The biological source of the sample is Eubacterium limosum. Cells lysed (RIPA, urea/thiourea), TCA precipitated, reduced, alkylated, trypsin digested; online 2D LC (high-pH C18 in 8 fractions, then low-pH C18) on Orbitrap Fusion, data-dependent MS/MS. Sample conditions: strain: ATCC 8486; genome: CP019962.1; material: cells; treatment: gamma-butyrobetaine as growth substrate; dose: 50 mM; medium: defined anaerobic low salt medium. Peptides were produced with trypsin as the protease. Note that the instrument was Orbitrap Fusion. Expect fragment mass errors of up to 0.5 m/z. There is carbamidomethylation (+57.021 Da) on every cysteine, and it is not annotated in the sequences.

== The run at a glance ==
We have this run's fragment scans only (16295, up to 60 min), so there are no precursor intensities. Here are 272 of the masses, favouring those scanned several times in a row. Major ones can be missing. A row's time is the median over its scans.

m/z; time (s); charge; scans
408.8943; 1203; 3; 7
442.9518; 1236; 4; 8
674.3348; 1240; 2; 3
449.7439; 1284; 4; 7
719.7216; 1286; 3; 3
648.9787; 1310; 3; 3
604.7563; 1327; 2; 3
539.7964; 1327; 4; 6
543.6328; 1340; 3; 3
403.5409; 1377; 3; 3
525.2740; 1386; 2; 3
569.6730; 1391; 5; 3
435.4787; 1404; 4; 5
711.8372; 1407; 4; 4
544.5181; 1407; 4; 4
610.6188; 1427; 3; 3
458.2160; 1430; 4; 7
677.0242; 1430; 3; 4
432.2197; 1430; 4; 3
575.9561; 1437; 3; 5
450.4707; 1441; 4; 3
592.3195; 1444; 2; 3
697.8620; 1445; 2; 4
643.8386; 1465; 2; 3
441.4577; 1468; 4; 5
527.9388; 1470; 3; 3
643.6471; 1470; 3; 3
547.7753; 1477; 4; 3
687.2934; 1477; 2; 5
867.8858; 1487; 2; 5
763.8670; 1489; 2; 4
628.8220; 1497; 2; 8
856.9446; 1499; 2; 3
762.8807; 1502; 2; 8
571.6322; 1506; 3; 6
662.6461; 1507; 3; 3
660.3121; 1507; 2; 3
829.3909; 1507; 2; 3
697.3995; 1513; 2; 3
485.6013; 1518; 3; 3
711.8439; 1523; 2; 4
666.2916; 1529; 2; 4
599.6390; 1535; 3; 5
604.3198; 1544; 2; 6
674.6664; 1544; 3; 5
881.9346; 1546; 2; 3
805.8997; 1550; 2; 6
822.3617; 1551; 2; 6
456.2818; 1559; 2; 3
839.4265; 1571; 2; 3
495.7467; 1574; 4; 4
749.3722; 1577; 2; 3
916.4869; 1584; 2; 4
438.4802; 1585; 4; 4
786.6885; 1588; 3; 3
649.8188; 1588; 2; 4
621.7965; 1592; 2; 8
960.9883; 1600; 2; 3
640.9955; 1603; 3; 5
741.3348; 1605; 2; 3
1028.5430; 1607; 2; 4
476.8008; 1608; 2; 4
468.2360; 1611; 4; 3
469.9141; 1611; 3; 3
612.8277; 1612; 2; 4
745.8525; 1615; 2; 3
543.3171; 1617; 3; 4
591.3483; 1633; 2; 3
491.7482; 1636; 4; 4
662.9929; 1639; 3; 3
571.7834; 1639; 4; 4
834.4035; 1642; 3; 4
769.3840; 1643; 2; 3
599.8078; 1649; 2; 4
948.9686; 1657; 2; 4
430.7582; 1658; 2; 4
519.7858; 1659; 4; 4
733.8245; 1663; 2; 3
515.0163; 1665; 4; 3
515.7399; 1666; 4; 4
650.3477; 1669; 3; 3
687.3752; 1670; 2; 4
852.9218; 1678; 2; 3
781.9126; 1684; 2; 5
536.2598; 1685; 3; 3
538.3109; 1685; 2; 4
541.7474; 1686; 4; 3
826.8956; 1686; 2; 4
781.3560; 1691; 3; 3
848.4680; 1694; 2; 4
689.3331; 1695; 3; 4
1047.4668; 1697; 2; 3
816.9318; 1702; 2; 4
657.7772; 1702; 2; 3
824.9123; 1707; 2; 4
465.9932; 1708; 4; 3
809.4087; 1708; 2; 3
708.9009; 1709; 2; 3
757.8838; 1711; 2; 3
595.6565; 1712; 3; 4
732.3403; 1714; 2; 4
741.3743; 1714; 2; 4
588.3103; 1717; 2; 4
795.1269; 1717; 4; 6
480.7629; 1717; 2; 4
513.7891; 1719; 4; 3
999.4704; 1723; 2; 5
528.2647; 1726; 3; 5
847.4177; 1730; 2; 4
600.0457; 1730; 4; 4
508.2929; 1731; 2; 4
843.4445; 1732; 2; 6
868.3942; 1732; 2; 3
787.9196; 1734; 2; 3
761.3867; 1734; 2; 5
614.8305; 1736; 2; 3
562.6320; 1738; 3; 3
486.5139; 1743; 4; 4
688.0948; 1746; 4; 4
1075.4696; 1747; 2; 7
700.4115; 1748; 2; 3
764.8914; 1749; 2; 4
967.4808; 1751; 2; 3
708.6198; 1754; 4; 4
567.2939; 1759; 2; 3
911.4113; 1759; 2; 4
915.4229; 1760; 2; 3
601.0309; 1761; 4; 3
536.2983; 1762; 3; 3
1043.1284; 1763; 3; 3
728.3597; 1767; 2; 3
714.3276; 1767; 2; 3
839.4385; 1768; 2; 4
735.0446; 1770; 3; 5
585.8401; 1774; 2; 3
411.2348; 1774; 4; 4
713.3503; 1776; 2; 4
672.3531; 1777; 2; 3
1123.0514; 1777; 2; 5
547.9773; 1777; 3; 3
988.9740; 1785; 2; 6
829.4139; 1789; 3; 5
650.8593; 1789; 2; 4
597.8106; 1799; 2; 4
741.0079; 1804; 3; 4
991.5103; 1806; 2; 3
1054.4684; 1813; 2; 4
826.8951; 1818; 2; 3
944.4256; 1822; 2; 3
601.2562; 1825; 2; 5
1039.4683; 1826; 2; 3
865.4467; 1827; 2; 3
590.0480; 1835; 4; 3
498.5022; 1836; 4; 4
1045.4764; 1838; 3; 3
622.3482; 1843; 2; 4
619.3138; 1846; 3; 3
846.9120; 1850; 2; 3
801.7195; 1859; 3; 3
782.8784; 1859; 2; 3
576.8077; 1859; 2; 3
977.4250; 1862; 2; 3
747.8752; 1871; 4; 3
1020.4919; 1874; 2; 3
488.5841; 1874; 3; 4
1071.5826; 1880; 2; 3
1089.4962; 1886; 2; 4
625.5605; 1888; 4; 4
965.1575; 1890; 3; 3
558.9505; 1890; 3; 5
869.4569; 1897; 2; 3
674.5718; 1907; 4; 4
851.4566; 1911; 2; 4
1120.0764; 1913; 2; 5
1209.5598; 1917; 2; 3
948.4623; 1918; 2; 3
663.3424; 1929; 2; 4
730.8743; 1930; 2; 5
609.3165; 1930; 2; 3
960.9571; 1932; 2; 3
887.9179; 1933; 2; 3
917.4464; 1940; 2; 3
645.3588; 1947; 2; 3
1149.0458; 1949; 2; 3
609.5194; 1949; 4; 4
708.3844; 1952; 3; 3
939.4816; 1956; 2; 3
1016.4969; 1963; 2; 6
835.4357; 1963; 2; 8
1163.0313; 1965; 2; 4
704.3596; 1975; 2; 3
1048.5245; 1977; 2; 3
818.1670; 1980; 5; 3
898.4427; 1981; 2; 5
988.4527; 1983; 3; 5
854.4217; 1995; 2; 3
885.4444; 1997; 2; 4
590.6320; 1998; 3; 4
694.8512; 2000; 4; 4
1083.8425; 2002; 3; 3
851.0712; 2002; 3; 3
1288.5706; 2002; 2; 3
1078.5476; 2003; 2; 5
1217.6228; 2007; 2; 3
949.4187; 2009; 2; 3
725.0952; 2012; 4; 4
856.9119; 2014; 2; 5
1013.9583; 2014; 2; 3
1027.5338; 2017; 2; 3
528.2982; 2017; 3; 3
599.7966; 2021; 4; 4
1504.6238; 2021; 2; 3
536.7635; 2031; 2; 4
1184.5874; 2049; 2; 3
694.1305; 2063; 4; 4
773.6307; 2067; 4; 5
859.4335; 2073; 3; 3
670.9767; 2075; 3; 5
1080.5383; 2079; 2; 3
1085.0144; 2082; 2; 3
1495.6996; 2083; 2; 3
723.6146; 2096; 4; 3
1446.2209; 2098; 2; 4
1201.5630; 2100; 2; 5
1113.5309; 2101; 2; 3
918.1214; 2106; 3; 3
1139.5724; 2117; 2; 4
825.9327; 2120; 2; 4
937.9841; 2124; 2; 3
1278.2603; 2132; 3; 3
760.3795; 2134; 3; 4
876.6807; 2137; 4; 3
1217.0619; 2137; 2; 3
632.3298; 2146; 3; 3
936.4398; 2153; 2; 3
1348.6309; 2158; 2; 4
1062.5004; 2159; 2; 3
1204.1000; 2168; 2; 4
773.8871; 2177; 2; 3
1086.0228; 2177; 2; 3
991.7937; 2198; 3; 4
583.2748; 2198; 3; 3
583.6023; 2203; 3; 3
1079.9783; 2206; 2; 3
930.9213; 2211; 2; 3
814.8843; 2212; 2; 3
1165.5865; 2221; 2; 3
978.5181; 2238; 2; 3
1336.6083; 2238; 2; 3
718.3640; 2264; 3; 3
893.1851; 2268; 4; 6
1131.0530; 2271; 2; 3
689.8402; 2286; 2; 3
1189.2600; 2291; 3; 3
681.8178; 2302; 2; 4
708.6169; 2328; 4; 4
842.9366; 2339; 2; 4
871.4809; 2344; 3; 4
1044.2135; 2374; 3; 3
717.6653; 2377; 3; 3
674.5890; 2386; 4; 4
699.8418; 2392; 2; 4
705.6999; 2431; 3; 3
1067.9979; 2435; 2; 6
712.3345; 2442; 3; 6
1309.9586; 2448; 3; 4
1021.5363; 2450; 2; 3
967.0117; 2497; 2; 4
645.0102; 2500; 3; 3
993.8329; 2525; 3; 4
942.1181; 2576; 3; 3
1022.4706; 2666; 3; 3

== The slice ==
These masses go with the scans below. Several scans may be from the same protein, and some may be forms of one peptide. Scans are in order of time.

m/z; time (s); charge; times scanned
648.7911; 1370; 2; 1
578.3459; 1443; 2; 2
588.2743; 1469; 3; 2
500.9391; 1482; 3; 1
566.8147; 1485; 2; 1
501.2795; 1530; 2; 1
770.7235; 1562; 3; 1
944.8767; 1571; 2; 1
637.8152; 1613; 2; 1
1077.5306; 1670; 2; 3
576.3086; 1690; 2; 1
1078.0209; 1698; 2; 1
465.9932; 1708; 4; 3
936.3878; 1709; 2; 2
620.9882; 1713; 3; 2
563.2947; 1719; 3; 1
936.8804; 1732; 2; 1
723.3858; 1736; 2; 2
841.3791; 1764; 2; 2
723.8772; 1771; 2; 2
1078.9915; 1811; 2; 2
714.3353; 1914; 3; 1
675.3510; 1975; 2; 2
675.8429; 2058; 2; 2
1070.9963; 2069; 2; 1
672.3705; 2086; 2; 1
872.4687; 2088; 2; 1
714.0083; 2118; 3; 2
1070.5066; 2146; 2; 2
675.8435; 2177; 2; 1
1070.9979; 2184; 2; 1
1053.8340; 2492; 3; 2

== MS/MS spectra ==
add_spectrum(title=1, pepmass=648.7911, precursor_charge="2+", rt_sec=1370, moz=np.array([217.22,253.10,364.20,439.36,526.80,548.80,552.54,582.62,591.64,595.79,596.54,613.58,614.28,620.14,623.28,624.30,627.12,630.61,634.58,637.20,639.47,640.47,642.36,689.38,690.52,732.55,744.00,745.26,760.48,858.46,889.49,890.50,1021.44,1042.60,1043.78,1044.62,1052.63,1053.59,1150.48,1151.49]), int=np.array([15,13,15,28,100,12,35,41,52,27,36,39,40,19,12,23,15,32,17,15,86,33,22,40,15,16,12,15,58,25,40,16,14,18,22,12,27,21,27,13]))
ID: DEYEAHIYEK (0.99)
Annotated peaks:
217.22  a2
439.36  y3
526.80  y8^2+
552.54  y4
591.64  y9^2+
639.47  p-H2O^2+
689.38  y5
690.52  y5 isotope
745.26  b6
760.48  y6
858.46  b7
889.49  y7
890.50  y7 isotope
1021.44  b8
1052.63  y8
1053.59  y8 isotope
1150.48  b9
1151.49  b9 isotope

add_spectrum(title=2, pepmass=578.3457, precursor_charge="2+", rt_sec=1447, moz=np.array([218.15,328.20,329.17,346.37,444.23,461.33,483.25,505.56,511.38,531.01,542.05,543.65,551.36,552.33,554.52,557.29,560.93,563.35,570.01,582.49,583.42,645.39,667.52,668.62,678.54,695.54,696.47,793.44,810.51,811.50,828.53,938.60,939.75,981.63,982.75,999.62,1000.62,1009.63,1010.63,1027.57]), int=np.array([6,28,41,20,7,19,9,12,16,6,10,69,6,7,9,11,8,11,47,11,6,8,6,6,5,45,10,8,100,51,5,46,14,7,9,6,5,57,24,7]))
ID: RLQIAIDQAK (0.99)
Annotated peaks:
218.15  y2
328.20  y3-H2O
346.37  y3
444.23  y4-NH3
461.33  y4
505.56  b9^2+
511.38  b4
557.29  y5-NH3
582.49  b5
645.39  y6
667.52  a6
678.54  b6-NH3
695.54  b6
696.47  b6 isotope
793.44  b7-NH3
810.51  b7
811.50  b7 isotope
938.60  b8
939.75  b8 isotope
999.62  y9
1009.63  b9
1010.63  b9 isotope

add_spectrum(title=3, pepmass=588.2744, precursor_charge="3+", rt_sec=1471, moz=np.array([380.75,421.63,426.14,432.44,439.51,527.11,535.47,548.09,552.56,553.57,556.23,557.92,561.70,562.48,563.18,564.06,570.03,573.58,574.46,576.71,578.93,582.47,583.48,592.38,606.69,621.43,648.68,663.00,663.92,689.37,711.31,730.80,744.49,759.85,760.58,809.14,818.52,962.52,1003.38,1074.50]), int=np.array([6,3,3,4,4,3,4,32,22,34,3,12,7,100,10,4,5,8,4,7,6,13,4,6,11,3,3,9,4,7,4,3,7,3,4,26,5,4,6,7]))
Compared with scan 1, the neutral mass is about 466.23 Da heavier. The peaks in common include that scan's y4, y5 and y6.
ID: YFRDEYEAHIYEK (0.99)
Annotated peaks:
380.75  y6^2+
552.56  y4
606.69  b9^2+
663.00  b10^2+
689.37  y5
711.31  b5
744.49  b11^2+
760.58  y6
809.14  b12^2+
1003.38  b7
1074.50  b8

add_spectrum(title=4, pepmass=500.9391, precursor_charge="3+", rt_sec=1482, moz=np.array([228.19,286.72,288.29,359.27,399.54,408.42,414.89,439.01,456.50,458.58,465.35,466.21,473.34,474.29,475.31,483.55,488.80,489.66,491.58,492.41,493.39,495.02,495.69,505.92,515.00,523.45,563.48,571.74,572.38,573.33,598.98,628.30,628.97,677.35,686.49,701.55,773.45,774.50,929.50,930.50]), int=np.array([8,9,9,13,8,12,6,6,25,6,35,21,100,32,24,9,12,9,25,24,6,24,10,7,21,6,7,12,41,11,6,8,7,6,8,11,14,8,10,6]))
ID: VKDLTENEVNALR (0.99)
Annotated peaks:
228.19  b2
286.72  y5^2+
288.29  y2
359.27  y3
408.42  y7^2+
456.50  b8-H2O^2+ or b4
465.35  b8^2+
473.34  y4
474.29  y4 isotope
495.02  p-H2O^3+
505.92  b9-H2O^2+
515.00  b9^2+
523.45  y9^2+
571.74  b10^2+
572.38  y5
573.33  y5 isotope
628.30  y11-H2O^2+
686.49  b6
701.55  y12^2+ or y6
929.50  b8
930.50  b8 isotope

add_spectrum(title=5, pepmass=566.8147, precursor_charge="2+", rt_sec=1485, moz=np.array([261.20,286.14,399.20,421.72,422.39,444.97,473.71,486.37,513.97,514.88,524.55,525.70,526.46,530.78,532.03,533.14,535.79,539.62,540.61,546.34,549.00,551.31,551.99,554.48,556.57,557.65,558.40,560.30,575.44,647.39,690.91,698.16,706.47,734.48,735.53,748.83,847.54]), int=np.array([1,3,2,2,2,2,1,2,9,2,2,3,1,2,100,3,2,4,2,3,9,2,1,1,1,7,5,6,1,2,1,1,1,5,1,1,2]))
ID: ADVLSTTAINK (0.90)
Annotated peaks:
286.14  b3
399.20  b4
546.34  y5
647.39  y6
734.48  y7
735.53  y7 isotope
847.54  y8

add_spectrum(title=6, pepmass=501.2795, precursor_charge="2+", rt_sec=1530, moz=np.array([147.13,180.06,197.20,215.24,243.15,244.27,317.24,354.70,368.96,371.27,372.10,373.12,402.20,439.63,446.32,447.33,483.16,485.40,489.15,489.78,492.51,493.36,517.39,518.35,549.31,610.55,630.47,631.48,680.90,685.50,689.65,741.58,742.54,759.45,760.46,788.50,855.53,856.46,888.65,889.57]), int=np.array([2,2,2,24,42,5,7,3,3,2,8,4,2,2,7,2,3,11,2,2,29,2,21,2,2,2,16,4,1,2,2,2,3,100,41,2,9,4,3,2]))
ID: LEELAEGIK (0.99)
Annotated peaks:
215.24  a2
243.15  b2
317.24  y3
446.32  y4
447.33  y4 isotope
485.40  b4
492.51  p-H2O^2+
517.39  y5
518.35  y5 isotope
630.47  y6
631.48  y6 isotope
685.50  b6
759.45  y7
760.46  y7 isotope
855.53  b8
856.46  b8 isotope
888.65  y8

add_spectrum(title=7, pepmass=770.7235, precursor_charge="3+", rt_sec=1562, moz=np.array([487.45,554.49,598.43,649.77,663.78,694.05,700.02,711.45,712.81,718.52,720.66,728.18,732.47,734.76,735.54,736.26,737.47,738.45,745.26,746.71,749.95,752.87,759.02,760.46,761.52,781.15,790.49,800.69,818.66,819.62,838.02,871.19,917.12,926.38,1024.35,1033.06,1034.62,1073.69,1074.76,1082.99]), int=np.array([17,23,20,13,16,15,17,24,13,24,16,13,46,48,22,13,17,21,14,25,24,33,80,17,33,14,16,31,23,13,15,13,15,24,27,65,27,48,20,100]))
ID: RSQILLCGGTGCTSSGSQTLVK (0.90)
Annotated peaks:
598.43  b5
663.78  y13^2+
694.05  b13-H2O^2+
711.45  b6
720.66  y15^2+
732.47  y7
737.47  b14-H2O^2+
746.71  b14^2+
781.15  b15-H2O^2+
800.69  y16^2+
818.66  b16^2+
917.12  b18-H2O^2+
926.38  b18^2+
1033.06  b20^2+
1073.69  b21-H2O^2+
1082.99  b21^2+

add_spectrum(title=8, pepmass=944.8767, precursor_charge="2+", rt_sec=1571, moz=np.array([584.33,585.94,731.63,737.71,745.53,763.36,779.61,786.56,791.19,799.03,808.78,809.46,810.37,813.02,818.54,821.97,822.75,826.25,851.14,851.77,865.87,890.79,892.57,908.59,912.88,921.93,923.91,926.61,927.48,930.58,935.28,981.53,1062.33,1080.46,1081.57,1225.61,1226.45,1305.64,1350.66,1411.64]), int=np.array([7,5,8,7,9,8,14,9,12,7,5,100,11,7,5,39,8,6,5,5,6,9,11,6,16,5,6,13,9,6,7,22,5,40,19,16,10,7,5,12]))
ID: FVACN(deam)ADEGDPGAFM(ox)DR (0.95)
Annotated peaks:
584.33  y4
786.56  y14^2+
809.46  y7
810.37  y7 isotope
813.02  y15-H2O^2+
821.97  y15^2+
908.59  b8
981.53  y9
1080.46  b10
1081.57  b10 isotope
1225.61  y11
1226.45  y11 isotope
1305.64  b13
1411.64  y13

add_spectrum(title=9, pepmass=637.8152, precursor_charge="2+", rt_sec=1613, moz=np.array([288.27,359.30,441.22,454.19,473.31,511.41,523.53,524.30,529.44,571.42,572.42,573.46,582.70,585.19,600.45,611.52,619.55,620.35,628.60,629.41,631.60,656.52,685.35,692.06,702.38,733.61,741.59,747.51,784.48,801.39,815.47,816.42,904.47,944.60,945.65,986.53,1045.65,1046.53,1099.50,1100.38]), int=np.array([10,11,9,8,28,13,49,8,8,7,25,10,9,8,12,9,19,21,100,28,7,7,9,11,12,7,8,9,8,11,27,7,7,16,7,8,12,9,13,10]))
ID: DLTENEVN(deam)ALR (0.35) / DLTENEVNALR picked at isotope +1 (0.30) / DLTEN(deam)EVNALR (0.10) / something else (0.25)
Annotated peaks for the leading candidate:
288.27  y2
359.30  y3
441.22  b4-H2O
473.31  y8^2+
523.53  y9^2+
571.42  y10-H2O^2+
628.60  p-H2O^2+
685.35  b6-NH3
702.38  y6 or b6
784.48  b7-NH3
801.39  b7
1046.53  y9

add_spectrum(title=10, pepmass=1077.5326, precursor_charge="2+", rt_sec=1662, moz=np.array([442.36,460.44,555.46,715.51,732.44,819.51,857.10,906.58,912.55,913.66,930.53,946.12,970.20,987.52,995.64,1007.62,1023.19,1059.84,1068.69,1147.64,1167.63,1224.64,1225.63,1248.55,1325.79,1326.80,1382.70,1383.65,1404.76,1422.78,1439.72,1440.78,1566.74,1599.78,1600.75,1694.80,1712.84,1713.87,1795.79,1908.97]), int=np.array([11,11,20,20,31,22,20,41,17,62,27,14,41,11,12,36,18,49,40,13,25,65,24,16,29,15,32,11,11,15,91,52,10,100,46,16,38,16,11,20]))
Compared with scan 7, this peptide measures about 156.10 Da lighter. The peaks in common include that scan's y7. Moved by the same mass: scan 7's b5 to 442.36 (b4 here), b6 to 555.46 (b5 here).
ID: SQILLCGGTGCTSSGSQTLVK (0.99)
Annotated peaks:
442.36  b4
460.44  y4
555.46  b5
715.51  b6 or y7-NH3
732.44  y7
819.51  y8
857.10  y17^2+
906.58  y9
912.55  b9-H2O
913.66  y18^2+
930.53  b9
970.20  y19^2+
987.52  b10
1007.62  y10
1068.69  p-H2O^2+
1147.64  b11
1167.63  y11
1224.64  y12
1225.63  y12 isotope
1248.55  b12
1325.79  y13
1326.80  y13 isotope
1382.70  y14
1383.65  y14 isotope
1404.76  b14-H2O
1422.78  b14
1439.72  y15
1440.78  y15 isotope
1566.74  b16
1599.78  y16
1600.75  y16 isotope
1694.80  b17
1712.84  y17
1713.87  y17 isotope
1795.79  b18
1908.97  b19

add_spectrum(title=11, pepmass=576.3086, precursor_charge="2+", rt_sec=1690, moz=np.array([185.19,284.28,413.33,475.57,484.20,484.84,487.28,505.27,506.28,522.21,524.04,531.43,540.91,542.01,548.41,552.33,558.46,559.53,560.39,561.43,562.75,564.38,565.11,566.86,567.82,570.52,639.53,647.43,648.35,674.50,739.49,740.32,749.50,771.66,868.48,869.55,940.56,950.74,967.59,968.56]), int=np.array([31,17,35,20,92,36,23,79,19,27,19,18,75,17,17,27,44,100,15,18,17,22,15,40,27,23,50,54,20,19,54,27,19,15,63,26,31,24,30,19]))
ID: LAVEYAPNFK (0.90)
Annotated peaks:
185.19  b2
284.28  b3
413.33  b4
484.20  y8^2+
487.28  y4-H2O
505.27  y4
506.28  y4 isotope
548.41  a5
566.86  p-H2O^2+
647.43  b6
648.35  b6 isotope
739.49  y6
740.32  y6 isotope
868.48  y7
869.55  y7 isotope
967.59  y8
968.56  y8 isotope

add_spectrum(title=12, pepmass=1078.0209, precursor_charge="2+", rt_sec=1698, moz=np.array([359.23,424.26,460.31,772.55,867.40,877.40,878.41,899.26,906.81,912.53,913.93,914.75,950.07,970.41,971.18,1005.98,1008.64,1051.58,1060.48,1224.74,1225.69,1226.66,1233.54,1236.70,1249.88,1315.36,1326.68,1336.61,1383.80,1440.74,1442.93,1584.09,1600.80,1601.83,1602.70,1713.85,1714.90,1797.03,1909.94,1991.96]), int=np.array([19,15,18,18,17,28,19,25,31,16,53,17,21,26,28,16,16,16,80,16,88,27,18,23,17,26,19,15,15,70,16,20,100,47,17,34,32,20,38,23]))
ID: SQILLCGGTGCTSSGSQ(deam)TLVK (0.25) / something else (0.75)
Annotated peaks:
359.23  y3
424.26  b4-H2O
460.31  y4
772.55  b7
912.53  b9-H2O
913.93  y18^2+
970.41  y19^2+ or b10-NH3
1008.64  y10
1225.69  y12
1226.66  y12 isotope
1326.68  y13
1383.80  y14
1440.74  y15
1600.80  y16
1601.83  y16 isotope
1713.85  y17
1714.90  y17 isotope
1797.03  b18
1909.94  b19
1991.96  b20-NH3

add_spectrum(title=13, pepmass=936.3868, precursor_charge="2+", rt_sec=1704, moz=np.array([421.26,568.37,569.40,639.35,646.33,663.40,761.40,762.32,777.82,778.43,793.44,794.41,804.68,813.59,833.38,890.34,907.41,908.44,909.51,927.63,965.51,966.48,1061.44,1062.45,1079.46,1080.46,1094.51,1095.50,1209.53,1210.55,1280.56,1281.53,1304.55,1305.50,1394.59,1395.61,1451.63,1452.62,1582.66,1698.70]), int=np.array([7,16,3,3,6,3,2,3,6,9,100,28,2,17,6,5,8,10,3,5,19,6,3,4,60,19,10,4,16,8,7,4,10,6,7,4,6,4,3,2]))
Compared with scan 8, this peptide measures about 16.98 Da lighter. Shifted by that mass, divided by the ion's charge: that scan's y13 to 1394.59, y14^2+ to 777.82, y15^2+ to 813.59.
ID: FVACNADEGDPGAFMDR (0.99)
Annotated peaks:
421.26  y3
568.37  y4
569.40  y4 isotope
639.35  y5
646.33  b6-NH3
663.40  b6
761.40  b7-NH3
777.82  y14^2+
778.43  b7
793.44  y7
794.41  y7 isotope
813.59  y15^2+
907.41  b8
908.44  y8
909.51  y8 isotope
927.63  p-H2O^2+
965.51  y9
966.48  y9 isotope
1061.44  b10-H2O
1062.45  b10-NH3
1079.46  b10
1080.46  b10 isotope
1094.51  y10
1095.50  y10 isotope
1209.53  y11
1210.55  y11 isotope
1280.56  y12
1281.53  y12 isotope
1304.55  b13
1305.50  b13 isotope
1394.59  y13
1395.61  y13 isotope
1451.63  b14
1452.62  b14 isotope
1582.66  b15

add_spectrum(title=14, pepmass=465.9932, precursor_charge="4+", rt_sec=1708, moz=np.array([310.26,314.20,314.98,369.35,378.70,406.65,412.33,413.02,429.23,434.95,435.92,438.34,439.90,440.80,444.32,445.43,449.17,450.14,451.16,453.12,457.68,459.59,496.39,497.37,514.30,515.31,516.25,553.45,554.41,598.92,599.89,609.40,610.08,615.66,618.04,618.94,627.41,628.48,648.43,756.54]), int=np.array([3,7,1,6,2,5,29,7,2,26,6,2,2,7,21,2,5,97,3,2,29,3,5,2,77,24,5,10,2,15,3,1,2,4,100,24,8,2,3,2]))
ID: KEGEHPLSINELGFYK (0.99)
Annotated peaks:
310.26  y2
412.33  b11^3+
439.90  b8^2+
444.32  b4
445.43  b4 isotope
450.14  b12^3+
514.30  y4
515.31  y4 isotope
553.45  b10^2+
618.04  b11^2+
627.41  y5
628.48  y5 isotope
756.54  y6

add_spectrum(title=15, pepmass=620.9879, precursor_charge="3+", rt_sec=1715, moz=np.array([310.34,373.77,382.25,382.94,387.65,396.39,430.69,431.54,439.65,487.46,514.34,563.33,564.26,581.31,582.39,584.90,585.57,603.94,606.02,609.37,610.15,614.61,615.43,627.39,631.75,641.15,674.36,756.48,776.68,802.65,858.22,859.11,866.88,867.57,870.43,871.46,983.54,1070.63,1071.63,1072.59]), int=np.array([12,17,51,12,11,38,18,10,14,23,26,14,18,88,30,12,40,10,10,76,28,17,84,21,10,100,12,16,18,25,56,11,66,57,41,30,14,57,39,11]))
The same neutral mass as scan 14, at another charge and at about the same time. Shared peaks include scan 14's b8^2+, y2, y4, y5 and y6.
ID: KEGEHPLSINELGFYK (0.99)
Annotated peaks:
310.34  y2
396.39  b7^2+
439.65  b8^2+
487.46  b9-H2O^2+
514.34  y4
563.33  b5-H2O
564.26  b5-NH3
581.31  b5
582.39  b5 isotope
609.37  y5-H2O
627.39  y5
641.15  y11^2+
674.36  b12^2+
756.48  y6
776.68  b14^2+
802.65  y14^2+
858.22  b15^2+
866.88  y15^2+
870.43  y7
983.54  y8
1070.63  y9
1071.63  y9 isotope

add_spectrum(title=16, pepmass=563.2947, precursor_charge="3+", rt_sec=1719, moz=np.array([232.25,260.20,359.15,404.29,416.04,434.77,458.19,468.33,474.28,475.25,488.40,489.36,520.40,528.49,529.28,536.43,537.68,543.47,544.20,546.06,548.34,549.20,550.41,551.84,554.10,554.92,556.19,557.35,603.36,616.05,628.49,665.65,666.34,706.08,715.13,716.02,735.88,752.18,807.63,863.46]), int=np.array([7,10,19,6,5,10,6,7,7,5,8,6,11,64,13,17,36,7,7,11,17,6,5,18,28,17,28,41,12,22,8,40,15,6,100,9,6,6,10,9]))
ID: CVVVGDKDVLEDAIR (0.99)
Annotated peaks:
260.20  b2
359.15  y3 or b3
458.19  b4
474.28  y4
543.47  b10^2+
557.35  p-H2O^3+
603.36  y5
616.05  y11^2+
665.65  y12^2+ or b12^2+
715.13  y13^2+

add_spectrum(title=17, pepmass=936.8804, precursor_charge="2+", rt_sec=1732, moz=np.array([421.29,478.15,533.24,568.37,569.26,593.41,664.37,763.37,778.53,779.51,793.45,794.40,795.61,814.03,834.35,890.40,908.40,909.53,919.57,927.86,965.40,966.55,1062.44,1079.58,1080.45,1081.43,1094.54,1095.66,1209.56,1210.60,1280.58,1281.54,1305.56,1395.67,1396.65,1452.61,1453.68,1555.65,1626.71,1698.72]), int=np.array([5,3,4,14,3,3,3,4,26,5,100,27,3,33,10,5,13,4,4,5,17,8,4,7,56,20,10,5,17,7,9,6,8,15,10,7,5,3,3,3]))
Compared with scan 13, this peptide measures about 0.99 Da heavier. Recurring here: scan 13's y3, y4, y7, y10, y11, y12 and y15^2+.
ID: FVACN(deam)ADEGDPGAFMDR (0.98)
Annotated peaks:
421.29  y3
478.15  b4
568.37  y4
569.26  y4 isotope
593.41  b5
664.37  b6
778.53  y14^2+
793.45  y7
794.40  y7 isotope
814.03  y15^2+
908.40  y8 or b8
927.86  p-H2O^2+
965.40  b9 or y9
1062.44  b10-H2O
1080.45  b10
1081.43  b10 isotope
1094.54  y10
1095.66  y10 isotope
1209.56  y11
1210.60  y11 isotope
1280.58  y12
1281.54  y12 isotope
1305.56  b13
1395.67  y13
1396.65  y13 isotope
1452.61  b14
1453.68  b14 isotope
1626.71  y15
1698.72  b16

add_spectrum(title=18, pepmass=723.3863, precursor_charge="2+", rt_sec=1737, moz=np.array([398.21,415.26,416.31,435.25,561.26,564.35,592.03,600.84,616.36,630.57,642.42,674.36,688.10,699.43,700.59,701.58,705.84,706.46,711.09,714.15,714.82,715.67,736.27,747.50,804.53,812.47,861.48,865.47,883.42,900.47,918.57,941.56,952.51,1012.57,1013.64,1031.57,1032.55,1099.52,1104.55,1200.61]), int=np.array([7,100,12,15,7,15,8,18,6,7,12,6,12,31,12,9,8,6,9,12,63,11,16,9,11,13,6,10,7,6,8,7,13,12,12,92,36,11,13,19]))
ID: EVIYEIGGGIPNGK (0.99)
Annotated peaks:
398.21  y4-NH3
415.26  y4
416.31  y4 isotope
616.36  b5-H2O
642.42  y7
699.43  y8
700.59  y8 isotope
714.82  p-H2O^2+
747.50  b6
804.53  b7
812.47  y9
861.48  b8
900.47  b9-H2O
918.57  b9
941.56  y10
1031.57  b10
1032.55  b10 isotope
1104.55  y11
1200.61  y12-NH3

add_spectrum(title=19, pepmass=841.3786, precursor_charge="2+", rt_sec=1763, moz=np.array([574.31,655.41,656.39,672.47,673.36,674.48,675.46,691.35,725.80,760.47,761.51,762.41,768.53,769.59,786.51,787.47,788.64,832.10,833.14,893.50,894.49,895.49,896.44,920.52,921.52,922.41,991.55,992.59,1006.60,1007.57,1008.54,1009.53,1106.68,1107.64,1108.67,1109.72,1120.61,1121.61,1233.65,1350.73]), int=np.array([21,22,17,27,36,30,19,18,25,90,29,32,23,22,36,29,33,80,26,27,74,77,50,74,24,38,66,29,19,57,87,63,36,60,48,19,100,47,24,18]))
ID: CGACIEACPFNAIAK (0.90)
Annotated peaks:
673.36  b6-H2O
691.35  b6
760.47  y7
761.51  y7 isotope
762.41  b7
832.10  p-H2O^2+
920.52  y8
921.52  y8 isotope
922.41  b8
991.55  y9
992.59  y9 isotope
1120.61  y10
1121.61  y10 isotope
1233.65  y11

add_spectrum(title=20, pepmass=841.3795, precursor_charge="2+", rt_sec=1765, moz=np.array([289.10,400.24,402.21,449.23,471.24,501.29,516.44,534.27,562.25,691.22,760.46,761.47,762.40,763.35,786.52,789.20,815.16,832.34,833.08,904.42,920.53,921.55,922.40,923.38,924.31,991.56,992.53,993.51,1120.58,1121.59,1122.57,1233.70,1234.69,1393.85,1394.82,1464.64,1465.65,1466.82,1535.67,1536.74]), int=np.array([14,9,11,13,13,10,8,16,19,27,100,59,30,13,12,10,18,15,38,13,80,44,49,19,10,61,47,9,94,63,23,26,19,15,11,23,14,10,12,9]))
The same precursor as scan 19 and at about the same time. The peaks in common include scan 19's b6, b8, y7, y8, y9, y10 and y11.
ID: CGACIEACPFNAIAK (0.99)
Annotated peaks:
289.10  b3
402.21  y4
449.23  b4
516.44  y5
534.27  a5
562.25  b5
691.22  b6
760.46  y7
761.47  y7 isotope
832.34  p-H2O^2+
904.42  b8-H2O
920.53  y8
921.55  y8 isotope
922.40  b8
923.38  b8 isotope
991.56  y9
992.53  y9 isotope
1120.58  y10
1121.59  y10 isotope
1233.70  y11
1234.69  y11 isotope
1393.85  y12
1394.82  y12 isotope
1464.64  b13
1465.65  b13 isotope
1535.67  b14
1536.74  b14 isotope

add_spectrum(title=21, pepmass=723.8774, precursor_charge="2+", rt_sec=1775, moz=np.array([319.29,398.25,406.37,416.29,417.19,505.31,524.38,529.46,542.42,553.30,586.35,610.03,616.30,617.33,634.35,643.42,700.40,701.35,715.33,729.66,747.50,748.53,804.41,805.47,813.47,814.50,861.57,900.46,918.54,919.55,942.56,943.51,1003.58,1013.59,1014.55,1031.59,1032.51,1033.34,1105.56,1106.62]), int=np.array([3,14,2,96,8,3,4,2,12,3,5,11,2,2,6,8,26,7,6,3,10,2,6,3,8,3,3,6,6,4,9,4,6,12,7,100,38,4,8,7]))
Against scan 18, the neutral mass is about 0.98 Da heavier. Shared peaks include that scan's b6, b7, b8, b9 and b10.
ID: EVIYEIGGGIPN(deam)GK (0.95)
Annotated peaks:
319.29  y3
398.25  y4-H2O
416.29  y4
417.19  y4 isotope
505.31  b4
529.46  y5
553.30  y11^2+
586.35  y6
610.03  y12^2+
616.30  b5-H2O
617.33  b5-NH3
634.35  b5
643.42  y7
700.40  y8
701.35  y8 isotope
747.50  b6
748.53  b6 isotope
804.41  b7
805.47  b7 isotope
813.47  y9
814.50  y9 isotope
861.57  b8
900.46  b9-H2O
918.54  b9
942.56  y10
943.51  y10 isotope
1003.58  a10
1013.59  b10-H2O
1014.55  b10-H2O isotope
1031.59  b10
1032.51  b10 isotope
1105.56  y11
1106.62  y11 isotope

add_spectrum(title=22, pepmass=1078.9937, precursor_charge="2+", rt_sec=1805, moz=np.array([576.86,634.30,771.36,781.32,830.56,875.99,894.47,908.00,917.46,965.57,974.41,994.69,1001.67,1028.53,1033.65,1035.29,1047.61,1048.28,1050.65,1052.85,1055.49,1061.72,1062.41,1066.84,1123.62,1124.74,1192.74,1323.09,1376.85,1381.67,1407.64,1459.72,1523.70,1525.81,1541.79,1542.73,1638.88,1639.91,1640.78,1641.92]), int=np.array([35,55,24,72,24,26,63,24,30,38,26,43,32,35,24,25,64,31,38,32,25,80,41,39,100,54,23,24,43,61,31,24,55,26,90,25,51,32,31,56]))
ID: LGAGAFVCGEETALM(ox)N(deam)SVEGK (0.80) / something else (0.20)
Annotated peaks:
634.30  y6
771.36  y14^2+
781.32  y7
894.47  y8
965.57  y9
1066.84  y10
1192.74  b12
1376.85  b14
1381.67  y13
1523.70  b15
1541.79  y14
1542.73  y14 isotope
1638.88  b16
1639.91  b16 isotope
1640.78  y15

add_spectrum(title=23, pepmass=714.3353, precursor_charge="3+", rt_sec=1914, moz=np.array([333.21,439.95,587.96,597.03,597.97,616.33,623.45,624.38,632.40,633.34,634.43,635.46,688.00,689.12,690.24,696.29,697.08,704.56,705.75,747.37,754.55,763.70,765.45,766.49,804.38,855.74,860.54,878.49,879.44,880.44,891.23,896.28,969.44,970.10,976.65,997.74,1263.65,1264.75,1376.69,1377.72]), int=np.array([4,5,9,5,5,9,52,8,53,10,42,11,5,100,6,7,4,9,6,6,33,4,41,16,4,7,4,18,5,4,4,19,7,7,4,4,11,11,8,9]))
ID: LGAGAFVCGEETALMN(deam)SVEGK (0.85) / something else (0.15)
Annotated peaks:
333.21  y3
439.95  y8^2+
587.96  b12-H2O^2+
597.03  b12^2+
616.33  b7 or y6-H2O
623.45  b13-H2O^2+
632.40  b13^2+
634.43  y6
635.46  y6 isotope
689.12  b14^2+
747.37  y7-H2O
754.55  b15^2+
763.70  y14^2+
765.45  y7
766.49  y7 isotope
855.74  b17^2+
860.54  y8-H2O
878.49  y8
879.44  y8 isotope
896.28  b18-H2O^2+
969.44  b19^2+
1263.65  b13
1376.69  b14

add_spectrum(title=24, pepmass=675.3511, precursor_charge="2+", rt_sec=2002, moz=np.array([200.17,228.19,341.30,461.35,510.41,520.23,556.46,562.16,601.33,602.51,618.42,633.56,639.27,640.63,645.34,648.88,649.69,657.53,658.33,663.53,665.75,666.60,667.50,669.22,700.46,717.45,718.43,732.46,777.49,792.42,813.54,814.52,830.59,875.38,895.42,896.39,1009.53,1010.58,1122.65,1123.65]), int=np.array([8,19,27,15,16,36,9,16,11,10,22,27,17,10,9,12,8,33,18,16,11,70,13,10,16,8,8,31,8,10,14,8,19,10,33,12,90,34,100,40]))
ID: NLLNYVIDEEK (0.99)
Annotated peaks:
200.17  a2
228.19  b2
341.30  b3
520.23  y4
562.16  y9^2+
601.33  b5-NH3
618.42  b5
666.60  p-H2O^2+
700.46  b6-NH3
717.45  b6
732.46  y6
813.54  b7-NH3
814.52  b7-NH3 isotope
830.59  b7
895.42  y7
896.39  y7 isotope
1009.53  y8
1010.58  y8 isotope
1122.65  y9
1123.65  y9 isotope

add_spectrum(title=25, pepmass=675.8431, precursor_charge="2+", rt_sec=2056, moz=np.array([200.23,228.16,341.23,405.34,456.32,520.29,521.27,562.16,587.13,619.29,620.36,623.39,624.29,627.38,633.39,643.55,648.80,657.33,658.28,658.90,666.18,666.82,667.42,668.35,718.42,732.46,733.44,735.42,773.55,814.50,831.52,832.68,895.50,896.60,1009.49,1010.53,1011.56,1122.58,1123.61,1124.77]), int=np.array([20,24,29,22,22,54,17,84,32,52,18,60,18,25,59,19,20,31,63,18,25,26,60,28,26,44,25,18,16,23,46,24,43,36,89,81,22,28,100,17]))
Relative to scan 24, this peptide measures about 0.98 Da heavier. Shared peaks include scan 24's b2, b3, y4, y6 and y7.
ID: NLLN(deam)YVIDEEK (0.98)
Annotated peaks:
200.23  a2
228.16  b2
341.23  b3
405.34  y3
456.32  b4
520.29  y4
521.27  y4 isotope
619.29  b5
620.36  b5 isotope
633.39  y5
666.82  p-H2O^2+
718.42  b6
732.46  y6
733.44  y6 isotope
814.50  b7-NH3
831.52  b7
832.68  b7 isotope
895.50  y7
1010.53  y8
1011.56  y8 isotope
1123.61  y9
1124.77  y9 isotope

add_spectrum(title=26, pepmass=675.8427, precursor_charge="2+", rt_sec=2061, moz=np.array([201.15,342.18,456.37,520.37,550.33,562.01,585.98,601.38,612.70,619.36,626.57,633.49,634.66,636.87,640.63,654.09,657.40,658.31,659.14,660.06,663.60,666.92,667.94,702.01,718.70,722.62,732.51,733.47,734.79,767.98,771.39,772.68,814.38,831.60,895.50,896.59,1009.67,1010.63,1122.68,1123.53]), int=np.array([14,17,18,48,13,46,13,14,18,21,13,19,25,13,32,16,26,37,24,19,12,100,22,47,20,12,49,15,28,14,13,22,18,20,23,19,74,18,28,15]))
Same precursor as scan 25 and at about the same time. A modification may sit on another residue here, which would move the fragments between the two sites. The peaks in common include that scan's b4, b5, b7, y4, y5, y6 and y7.
ID: N(deam)LLNYVIDEEK (0.95)
Annotated peaks:
201.15  a2
342.18  b3
456.37  b4
520.37  y4
562.01  y9^2+
601.38  b5-H2O
619.36  b5
633.49  y5
666.92  p-H2O^2+
732.51  y6
733.47  y6 isotope
831.60  b7
895.50  y7
1009.67  y8
1010.63  y8 isotope
1122.68  y9
1123.53  y9 isotope

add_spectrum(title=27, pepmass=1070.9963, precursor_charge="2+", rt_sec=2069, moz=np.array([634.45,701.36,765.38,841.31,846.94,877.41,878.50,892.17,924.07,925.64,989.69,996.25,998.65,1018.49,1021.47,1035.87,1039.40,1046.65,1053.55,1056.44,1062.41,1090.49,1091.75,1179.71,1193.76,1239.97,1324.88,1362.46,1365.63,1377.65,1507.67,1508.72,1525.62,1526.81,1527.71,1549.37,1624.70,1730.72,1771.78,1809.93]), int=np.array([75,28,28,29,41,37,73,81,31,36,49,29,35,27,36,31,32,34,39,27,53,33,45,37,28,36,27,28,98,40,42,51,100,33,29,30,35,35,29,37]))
Same neutral mass as scan 23, in a different charge state, but 3 min later. Recurring here: that scan's y6, y7 and y8.
ID: LGAGAFVCGEETALMN(deam)SVEGK (0.80) / something else (0.20)
Annotated peaks:
634.45  y6
765.38  y7
878.50  y8
1062.41  p-H2O^2+
1179.71  y11
1365.63  y13
1507.67  b15
1525.62  y14
1526.81  y14 isotope
1624.70  y15
1771.78  y16

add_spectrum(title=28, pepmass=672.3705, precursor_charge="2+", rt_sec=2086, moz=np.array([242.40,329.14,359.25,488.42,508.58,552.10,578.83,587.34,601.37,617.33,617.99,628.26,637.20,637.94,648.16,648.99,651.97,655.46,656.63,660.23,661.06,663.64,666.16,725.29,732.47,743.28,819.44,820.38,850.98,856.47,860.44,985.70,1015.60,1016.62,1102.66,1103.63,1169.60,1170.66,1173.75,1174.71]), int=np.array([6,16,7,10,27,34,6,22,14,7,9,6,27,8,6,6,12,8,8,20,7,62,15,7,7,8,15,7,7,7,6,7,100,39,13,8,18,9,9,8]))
ID: GIASPVSMIEAIR (0.99)
Annotated peaks:
329.14  b4
359.25  y3
488.42  y4
508.58  y9^2+
552.10  y10^2+
587.34  y11^2+
601.37  y5
663.64  p-H2O^2+
725.29  b8-H2O
732.47  y6
743.28  b8
819.44  y7
820.38  y7 isotope
856.47  b9
985.70  b10
1015.60  y9
1016.62  y9 isotope
1102.66  y10
1103.63  y10 isotope
1169.60  b12
1170.66  b12 isotope
1173.75  y11
1174.71  y11 isotope

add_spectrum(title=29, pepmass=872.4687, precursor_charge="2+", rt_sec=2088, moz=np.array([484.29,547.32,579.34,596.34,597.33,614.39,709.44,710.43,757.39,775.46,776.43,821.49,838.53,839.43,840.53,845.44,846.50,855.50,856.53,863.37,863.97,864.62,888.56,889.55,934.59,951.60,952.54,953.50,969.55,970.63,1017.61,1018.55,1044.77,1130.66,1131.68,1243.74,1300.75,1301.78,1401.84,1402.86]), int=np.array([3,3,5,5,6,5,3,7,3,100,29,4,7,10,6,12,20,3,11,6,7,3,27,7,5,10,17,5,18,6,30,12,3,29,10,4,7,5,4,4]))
ID: INN(deam)TGLLEIPMGTTLR (0.50) / IN(deam)NTGLLEIPMGTTLR (0.45)
The doubt is over which residue is modified.
Annotated peaks for the leading candidate:
484.29  b5-NH3
547.32  y5
596.34  b6-H2O
597.33  b6-NH3
614.39  b6
709.44  b7-H2O
710.43  b7-NH3
757.39  y7-H2O
775.46  y7
776.43  y7 isotope
838.53  b8-H2O
839.43  b8-NH3
840.53  b8-NH3 isotope
856.53  b8
888.56  y8
889.55  y8 isotope
951.60  b9-H2O
952.54  b9-NH3
953.50  b9-NH3 isotope
969.55  b9
970.63  b9 isotope
1017.61  y9
1018.55  y9 isotope
1130.66  y10
1131.68  y10 isotope
1243.74  y11
1300.75  y12
1301.78  y12 isotope
1401.84  y13
1402.86  y13 isotope

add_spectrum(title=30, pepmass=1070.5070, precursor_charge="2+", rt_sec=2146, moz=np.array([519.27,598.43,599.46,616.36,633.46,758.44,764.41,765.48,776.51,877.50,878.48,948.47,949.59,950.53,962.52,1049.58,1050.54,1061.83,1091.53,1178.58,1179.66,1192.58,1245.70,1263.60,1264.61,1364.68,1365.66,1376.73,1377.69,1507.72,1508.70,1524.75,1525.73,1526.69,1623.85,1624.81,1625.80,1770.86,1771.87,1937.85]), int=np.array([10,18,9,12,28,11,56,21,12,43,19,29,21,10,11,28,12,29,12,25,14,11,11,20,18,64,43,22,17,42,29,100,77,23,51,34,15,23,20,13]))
ID: LGAGAFVCGEETALMNSVEGK (0.99)
Annotated peaks:
519.27  y5
598.43  b7-H2O
599.46  b7-H2O isotope
616.36  b7
633.46  y6
758.44  b8-H2O
764.41  y7
765.48  y7 isotope
776.51  b8
877.50  y8
878.48  y8 isotope
948.47  y9
949.59  y9 isotope
962.52  b10
1049.58  y10
1050.54  y10 isotope
1061.83  p-H2O^2+
1091.53  b11
1178.58  y11
1179.66  y11 isotope
1192.58  b12
1245.70  b13-H2O
1263.60  b13
1264.61  b13 isotope
1364.68  y13
1365.66  y13 isotope
1376.73  b14
1377.69  b14 isotope
1507.72  b15
1508.70  b15 isotope
1524.75  y14
1525.73  y14 isotope
1623.85  y15
1624.81  y15 isotope
1770.86  y16
1771.87  y16 isotope

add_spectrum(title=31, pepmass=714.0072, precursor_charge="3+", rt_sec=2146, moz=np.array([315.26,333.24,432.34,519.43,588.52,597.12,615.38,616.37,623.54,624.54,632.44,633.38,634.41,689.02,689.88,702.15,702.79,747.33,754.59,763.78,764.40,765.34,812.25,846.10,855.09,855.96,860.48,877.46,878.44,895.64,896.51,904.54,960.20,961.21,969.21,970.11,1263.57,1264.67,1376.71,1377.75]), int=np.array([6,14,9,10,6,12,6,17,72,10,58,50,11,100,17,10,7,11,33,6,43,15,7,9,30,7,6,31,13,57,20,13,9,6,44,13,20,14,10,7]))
Same neutral mass as scan 30, in a different charge state and at about the same time. The peaks in common include scan 30's b7, b13, b14, y5, y6, y7 and y8.
ID: LGAGAFVCGEETALMNSVEGK (0.90)
Annotated peaks:
315.26  y3-H2O
333.24  y3
432.34  y4
519.43  y5
597.12  b12^2+
615.38  y6-H2O
616.37  b7
623.54  b13-H2O^2+
632.44  b13^2+
633.38  y6
634.41  y6 isotope
689.02  b14^2+
747.33  y7-NH3
754.59  b15^2+
764.40  y7
765.34  y7 isotope
812.25  y15^2+
846.10  b17-H2O^2+
855.09  b17^2+
860.48  y8-NH3
877.46  y8
878.44  y8 isotope
895.64  b18-H2O^2+
904.54  b18^2+
960.20  b19-H2O^2+
969.21  b19^2+
1263.57  b13
1264.67  b13 isotope
1376.71  b14
1377.75  b14 isotope

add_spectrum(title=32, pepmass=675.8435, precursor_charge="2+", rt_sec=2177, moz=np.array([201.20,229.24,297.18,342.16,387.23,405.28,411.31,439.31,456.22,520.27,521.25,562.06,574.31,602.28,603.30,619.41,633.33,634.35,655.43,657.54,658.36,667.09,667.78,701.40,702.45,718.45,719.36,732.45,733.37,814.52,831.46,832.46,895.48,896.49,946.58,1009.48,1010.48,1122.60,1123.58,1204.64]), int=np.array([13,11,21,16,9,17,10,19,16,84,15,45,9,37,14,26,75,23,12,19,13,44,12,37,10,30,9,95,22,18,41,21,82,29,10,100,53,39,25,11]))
Same precursor as scan 25, but 2 min later. A modification may sit on another residue here, which would move the fragments between the two sites. Recurring here: scan 25's b5, b6, b7, y3, y4, y5, y6 and y7.
ID: N(deam)LLNYVIDEEK (0.95)
Annotated peaks:
201.20  a2
229.24  b2
342.16  b3
387.23  y3-H2O
405.28  y3
439.31  b4-NH3 or y7-H2O^2+
456.22  b4
520.27  y4
521.25  y4 isotope
562.06  y9^2+
602.28  b5-NH3
603.30  b5-NH3 isotope
619.41  b5
633.33  y5
634.35  y5 isotope
667.09  p-H2O^2+
701.40  b6-NH3
702.45  b6-NH3 isotope
718.45  b6
719.36  b6 isotope
732.45  y6
733.37  y6 isotope
814.52  b7-NH3
831.46  b7
832.46  b7 isotope
895.48  y7
896.49  y7 isotope
946.58  b8
1009.48  y8
1010.48  y8 isotope
1122.60  y9
1123.58  y9 isotope
1204.64  b10

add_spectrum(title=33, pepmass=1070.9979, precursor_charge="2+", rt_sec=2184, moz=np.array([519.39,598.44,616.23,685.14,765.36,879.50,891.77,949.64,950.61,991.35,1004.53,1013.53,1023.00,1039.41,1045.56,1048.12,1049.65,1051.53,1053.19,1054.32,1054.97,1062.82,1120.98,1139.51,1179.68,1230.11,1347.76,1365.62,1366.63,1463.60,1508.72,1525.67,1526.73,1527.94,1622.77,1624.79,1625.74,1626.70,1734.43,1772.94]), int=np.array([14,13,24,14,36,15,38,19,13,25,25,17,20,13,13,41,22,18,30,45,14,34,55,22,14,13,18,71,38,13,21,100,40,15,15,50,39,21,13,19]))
ID: LGAGAFVCGEETALMN(deam)SVEGK (0.85) / something else (0.15)
Annotated peaks:
519.39  y5
598.44  b7-H2O
616.23  b7 or y6-H2O
765.36  y7
949.64  y9
1062.82  p-NH3^2+
1179.68  y11
1365.62  y13
1366.63  y13 isotope
1508.72  y14-NH3
1525.67  y14
1526.73  y14 isotope
1622.77  b16
1624.79  y15
1625.74  y15 isotope

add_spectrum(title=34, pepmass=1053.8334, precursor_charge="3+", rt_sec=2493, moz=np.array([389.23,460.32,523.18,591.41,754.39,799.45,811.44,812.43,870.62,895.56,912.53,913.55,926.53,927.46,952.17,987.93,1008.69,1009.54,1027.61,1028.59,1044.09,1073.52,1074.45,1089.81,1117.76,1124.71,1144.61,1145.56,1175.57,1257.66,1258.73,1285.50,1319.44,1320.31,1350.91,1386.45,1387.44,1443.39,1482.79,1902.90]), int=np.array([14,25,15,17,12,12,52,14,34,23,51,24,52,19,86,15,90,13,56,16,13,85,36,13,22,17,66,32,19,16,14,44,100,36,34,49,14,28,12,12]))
ID: IALANCGVIDPEDIEEYIAFDGYMALEK (0.99)
Annotated peaks:
389.23  y3
460.32  y4
591.41  y5
754.39  y6
799.45  b8
811.44  y7
812.43  y7 isotope
870.62  b16^2+
895.56  b9-NH3
912.53  b9
913.55  b9 isotope
926.53  y8
927.46  y8 isotope
952.17  b17^2+
1008.69  b18^2+
1027.61  b10
1028.59  b10 isotope
1044.09  b19^2+
1073.52  y9
1074.45  y9 isotope
1117.76  b20^2+
1124.71  y19^2+ or b11
1144.61  y10
1145.56  y10 isotope
1257.66  y11
1258.73  y11 isotope
1285.50  b23^2+
1350.91  b24^2+
1386.45  b25^2+
1902.90  b17

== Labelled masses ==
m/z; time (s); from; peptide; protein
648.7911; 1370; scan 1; DEYEAHIYEK; NADH dehydrogenase (A0AAC9QUJ7)
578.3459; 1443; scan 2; RLQIAIDQAK; NADH dehydrogenase (A0AAC9QUJ7)
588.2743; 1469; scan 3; YFRDEYEAHIYEK; NADH dehydrogenase (A0AAC9QUJ7)
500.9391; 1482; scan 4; VKDLTENEVNALR; rpsM
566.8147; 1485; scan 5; ADVLSTTAINK; pdxA
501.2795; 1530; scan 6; LEELAEGIK; NADH dehydrogenase (A0AAC9QUJ7)
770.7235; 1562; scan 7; RSQILLCGGTGCTSSGSQTLVK; NADH dehydrogenase (A0AAC9QUJ7)
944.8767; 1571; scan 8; FVACN(deam)ADEGDPGAFM(ox)DR; NADH dehydrogenase (A0AAC9QUJ7)
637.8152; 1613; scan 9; DLTENEVN(deam)ALR (only a guess); rpsM, if the peptide is right
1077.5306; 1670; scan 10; SQILLCGGTGCTSSGSQTLVK; NADH dehydrogenase (A0AAC9QUJ7)
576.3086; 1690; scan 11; LAVEYAPNFK; pdxA
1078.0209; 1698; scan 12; SQILLCGGTGCTSSGSQ(deam)TLVK (only a guess); NADH dehydrogenase (A0AAC9QUJ7), if the peptide is right
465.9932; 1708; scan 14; KEGEHPLSINELGFYK; NADH dehydrogenase (A0AAC9QUJ7)
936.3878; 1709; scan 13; FVACNADEGDPGAFMDR; NADH dehydrogenase (A0AAC9QUJ7)
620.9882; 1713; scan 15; KEGEHPLSINELGFYK; NADH dehydrogenase (A0AAC9QUJ7)
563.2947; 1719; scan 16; CVVVGDKDVLEDAIR; pdxA
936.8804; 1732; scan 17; FVACN(deam)ADEGDPGAFMDR; NADH dehydrogenase (A0AAC9QUJ7)
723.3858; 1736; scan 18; EVIYEIGGGIPNGK; NADH dehydrogenase (A0AAC9QUJ7)
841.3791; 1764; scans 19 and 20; CGACIEACPFNAIAK; NADH dehydrogenase (A0AAC9QUJ7)
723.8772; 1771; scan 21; EVIYEIGGGIPN(deam)GK; NADH dehydrogenase (A0AAC9QUJ7)
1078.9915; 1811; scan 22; LGAGAFVCGEETALM(ox)N(deam)SVEGK (uncertain); NADH dehydrogenase (A0AAC9QUJ7), if the peptide is right
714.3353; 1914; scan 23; LGAGAFVCGEETALMN(deam)SVEGK; NADH dehydrogenase (A0AAC9QUJ7)
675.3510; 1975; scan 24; NLLNYVIDEEK; NADH dehydrogenase (A0AAC9QUJ7)
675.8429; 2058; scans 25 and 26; NLLN(deam)YVIDEEK; NADH dehydrogenase (A0AAC9QUJ7)
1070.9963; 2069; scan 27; LGAGAFVCGEETALMN(deam)SVEGK (uncertain); NADH dehydrogenase (A0AAC9QUJ7), if the peptide is right
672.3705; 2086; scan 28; GIASPVSMIEAIR; pdxA
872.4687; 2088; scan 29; INN(deam)TGLLEIPMGTTLR (site uncertain); NADH dehydrogenase (A0AAC9QUJ7)
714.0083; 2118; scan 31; LGAGAFVCGEETALMNSVEGK; NADH dehydrogenase (A0AAC9QUJ7)
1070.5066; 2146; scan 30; LGAGAFVCGEETALMNSVEGK; NADH dehydrogenase (A0AAC9QUJ7)
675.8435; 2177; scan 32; N(deam)LLNYVIDEEK; NADH dehydrogenase (A0AAC9QUJ7)
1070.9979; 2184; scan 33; LGAGAFVCGEETALMN(deam)SVEGK; NADH dehydrogenase (A0AAC9QUJ7)
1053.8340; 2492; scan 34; IALANCGVIDPEDIEEYIAFDGYMALEK; NADH dehydrogenase (A0AAC9QUJ7)

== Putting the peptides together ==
- Scans 1, 2, 3, 6, 7, 8, 10, 13, 14, 15, 17, 18, 19, 20, 21, 23, 24, 25, 26, 29, 30, 31, 32, 33 and 34: 14 peptides of NADH dehydrogenase (B2M23_11930, A0AAC9QUJ7). These scans cover residues 5-26, 98-113, 118-145, 192-208, 248-257, 279-299, 362-391, 490-498, 519-531, 540-550 and 584-598 of its 599 residues. Scans 12, 22 and 27 may belong here too.
- Scans 5, 11, 16 and 28: 4 peptides of 4-hydroxythreonine-4-phosphate dehydrogenase PdxA (pdxA, A0AAC9QVE9). These scans cover residues 35-49, 115-125 and 308-330 of its 333 residues.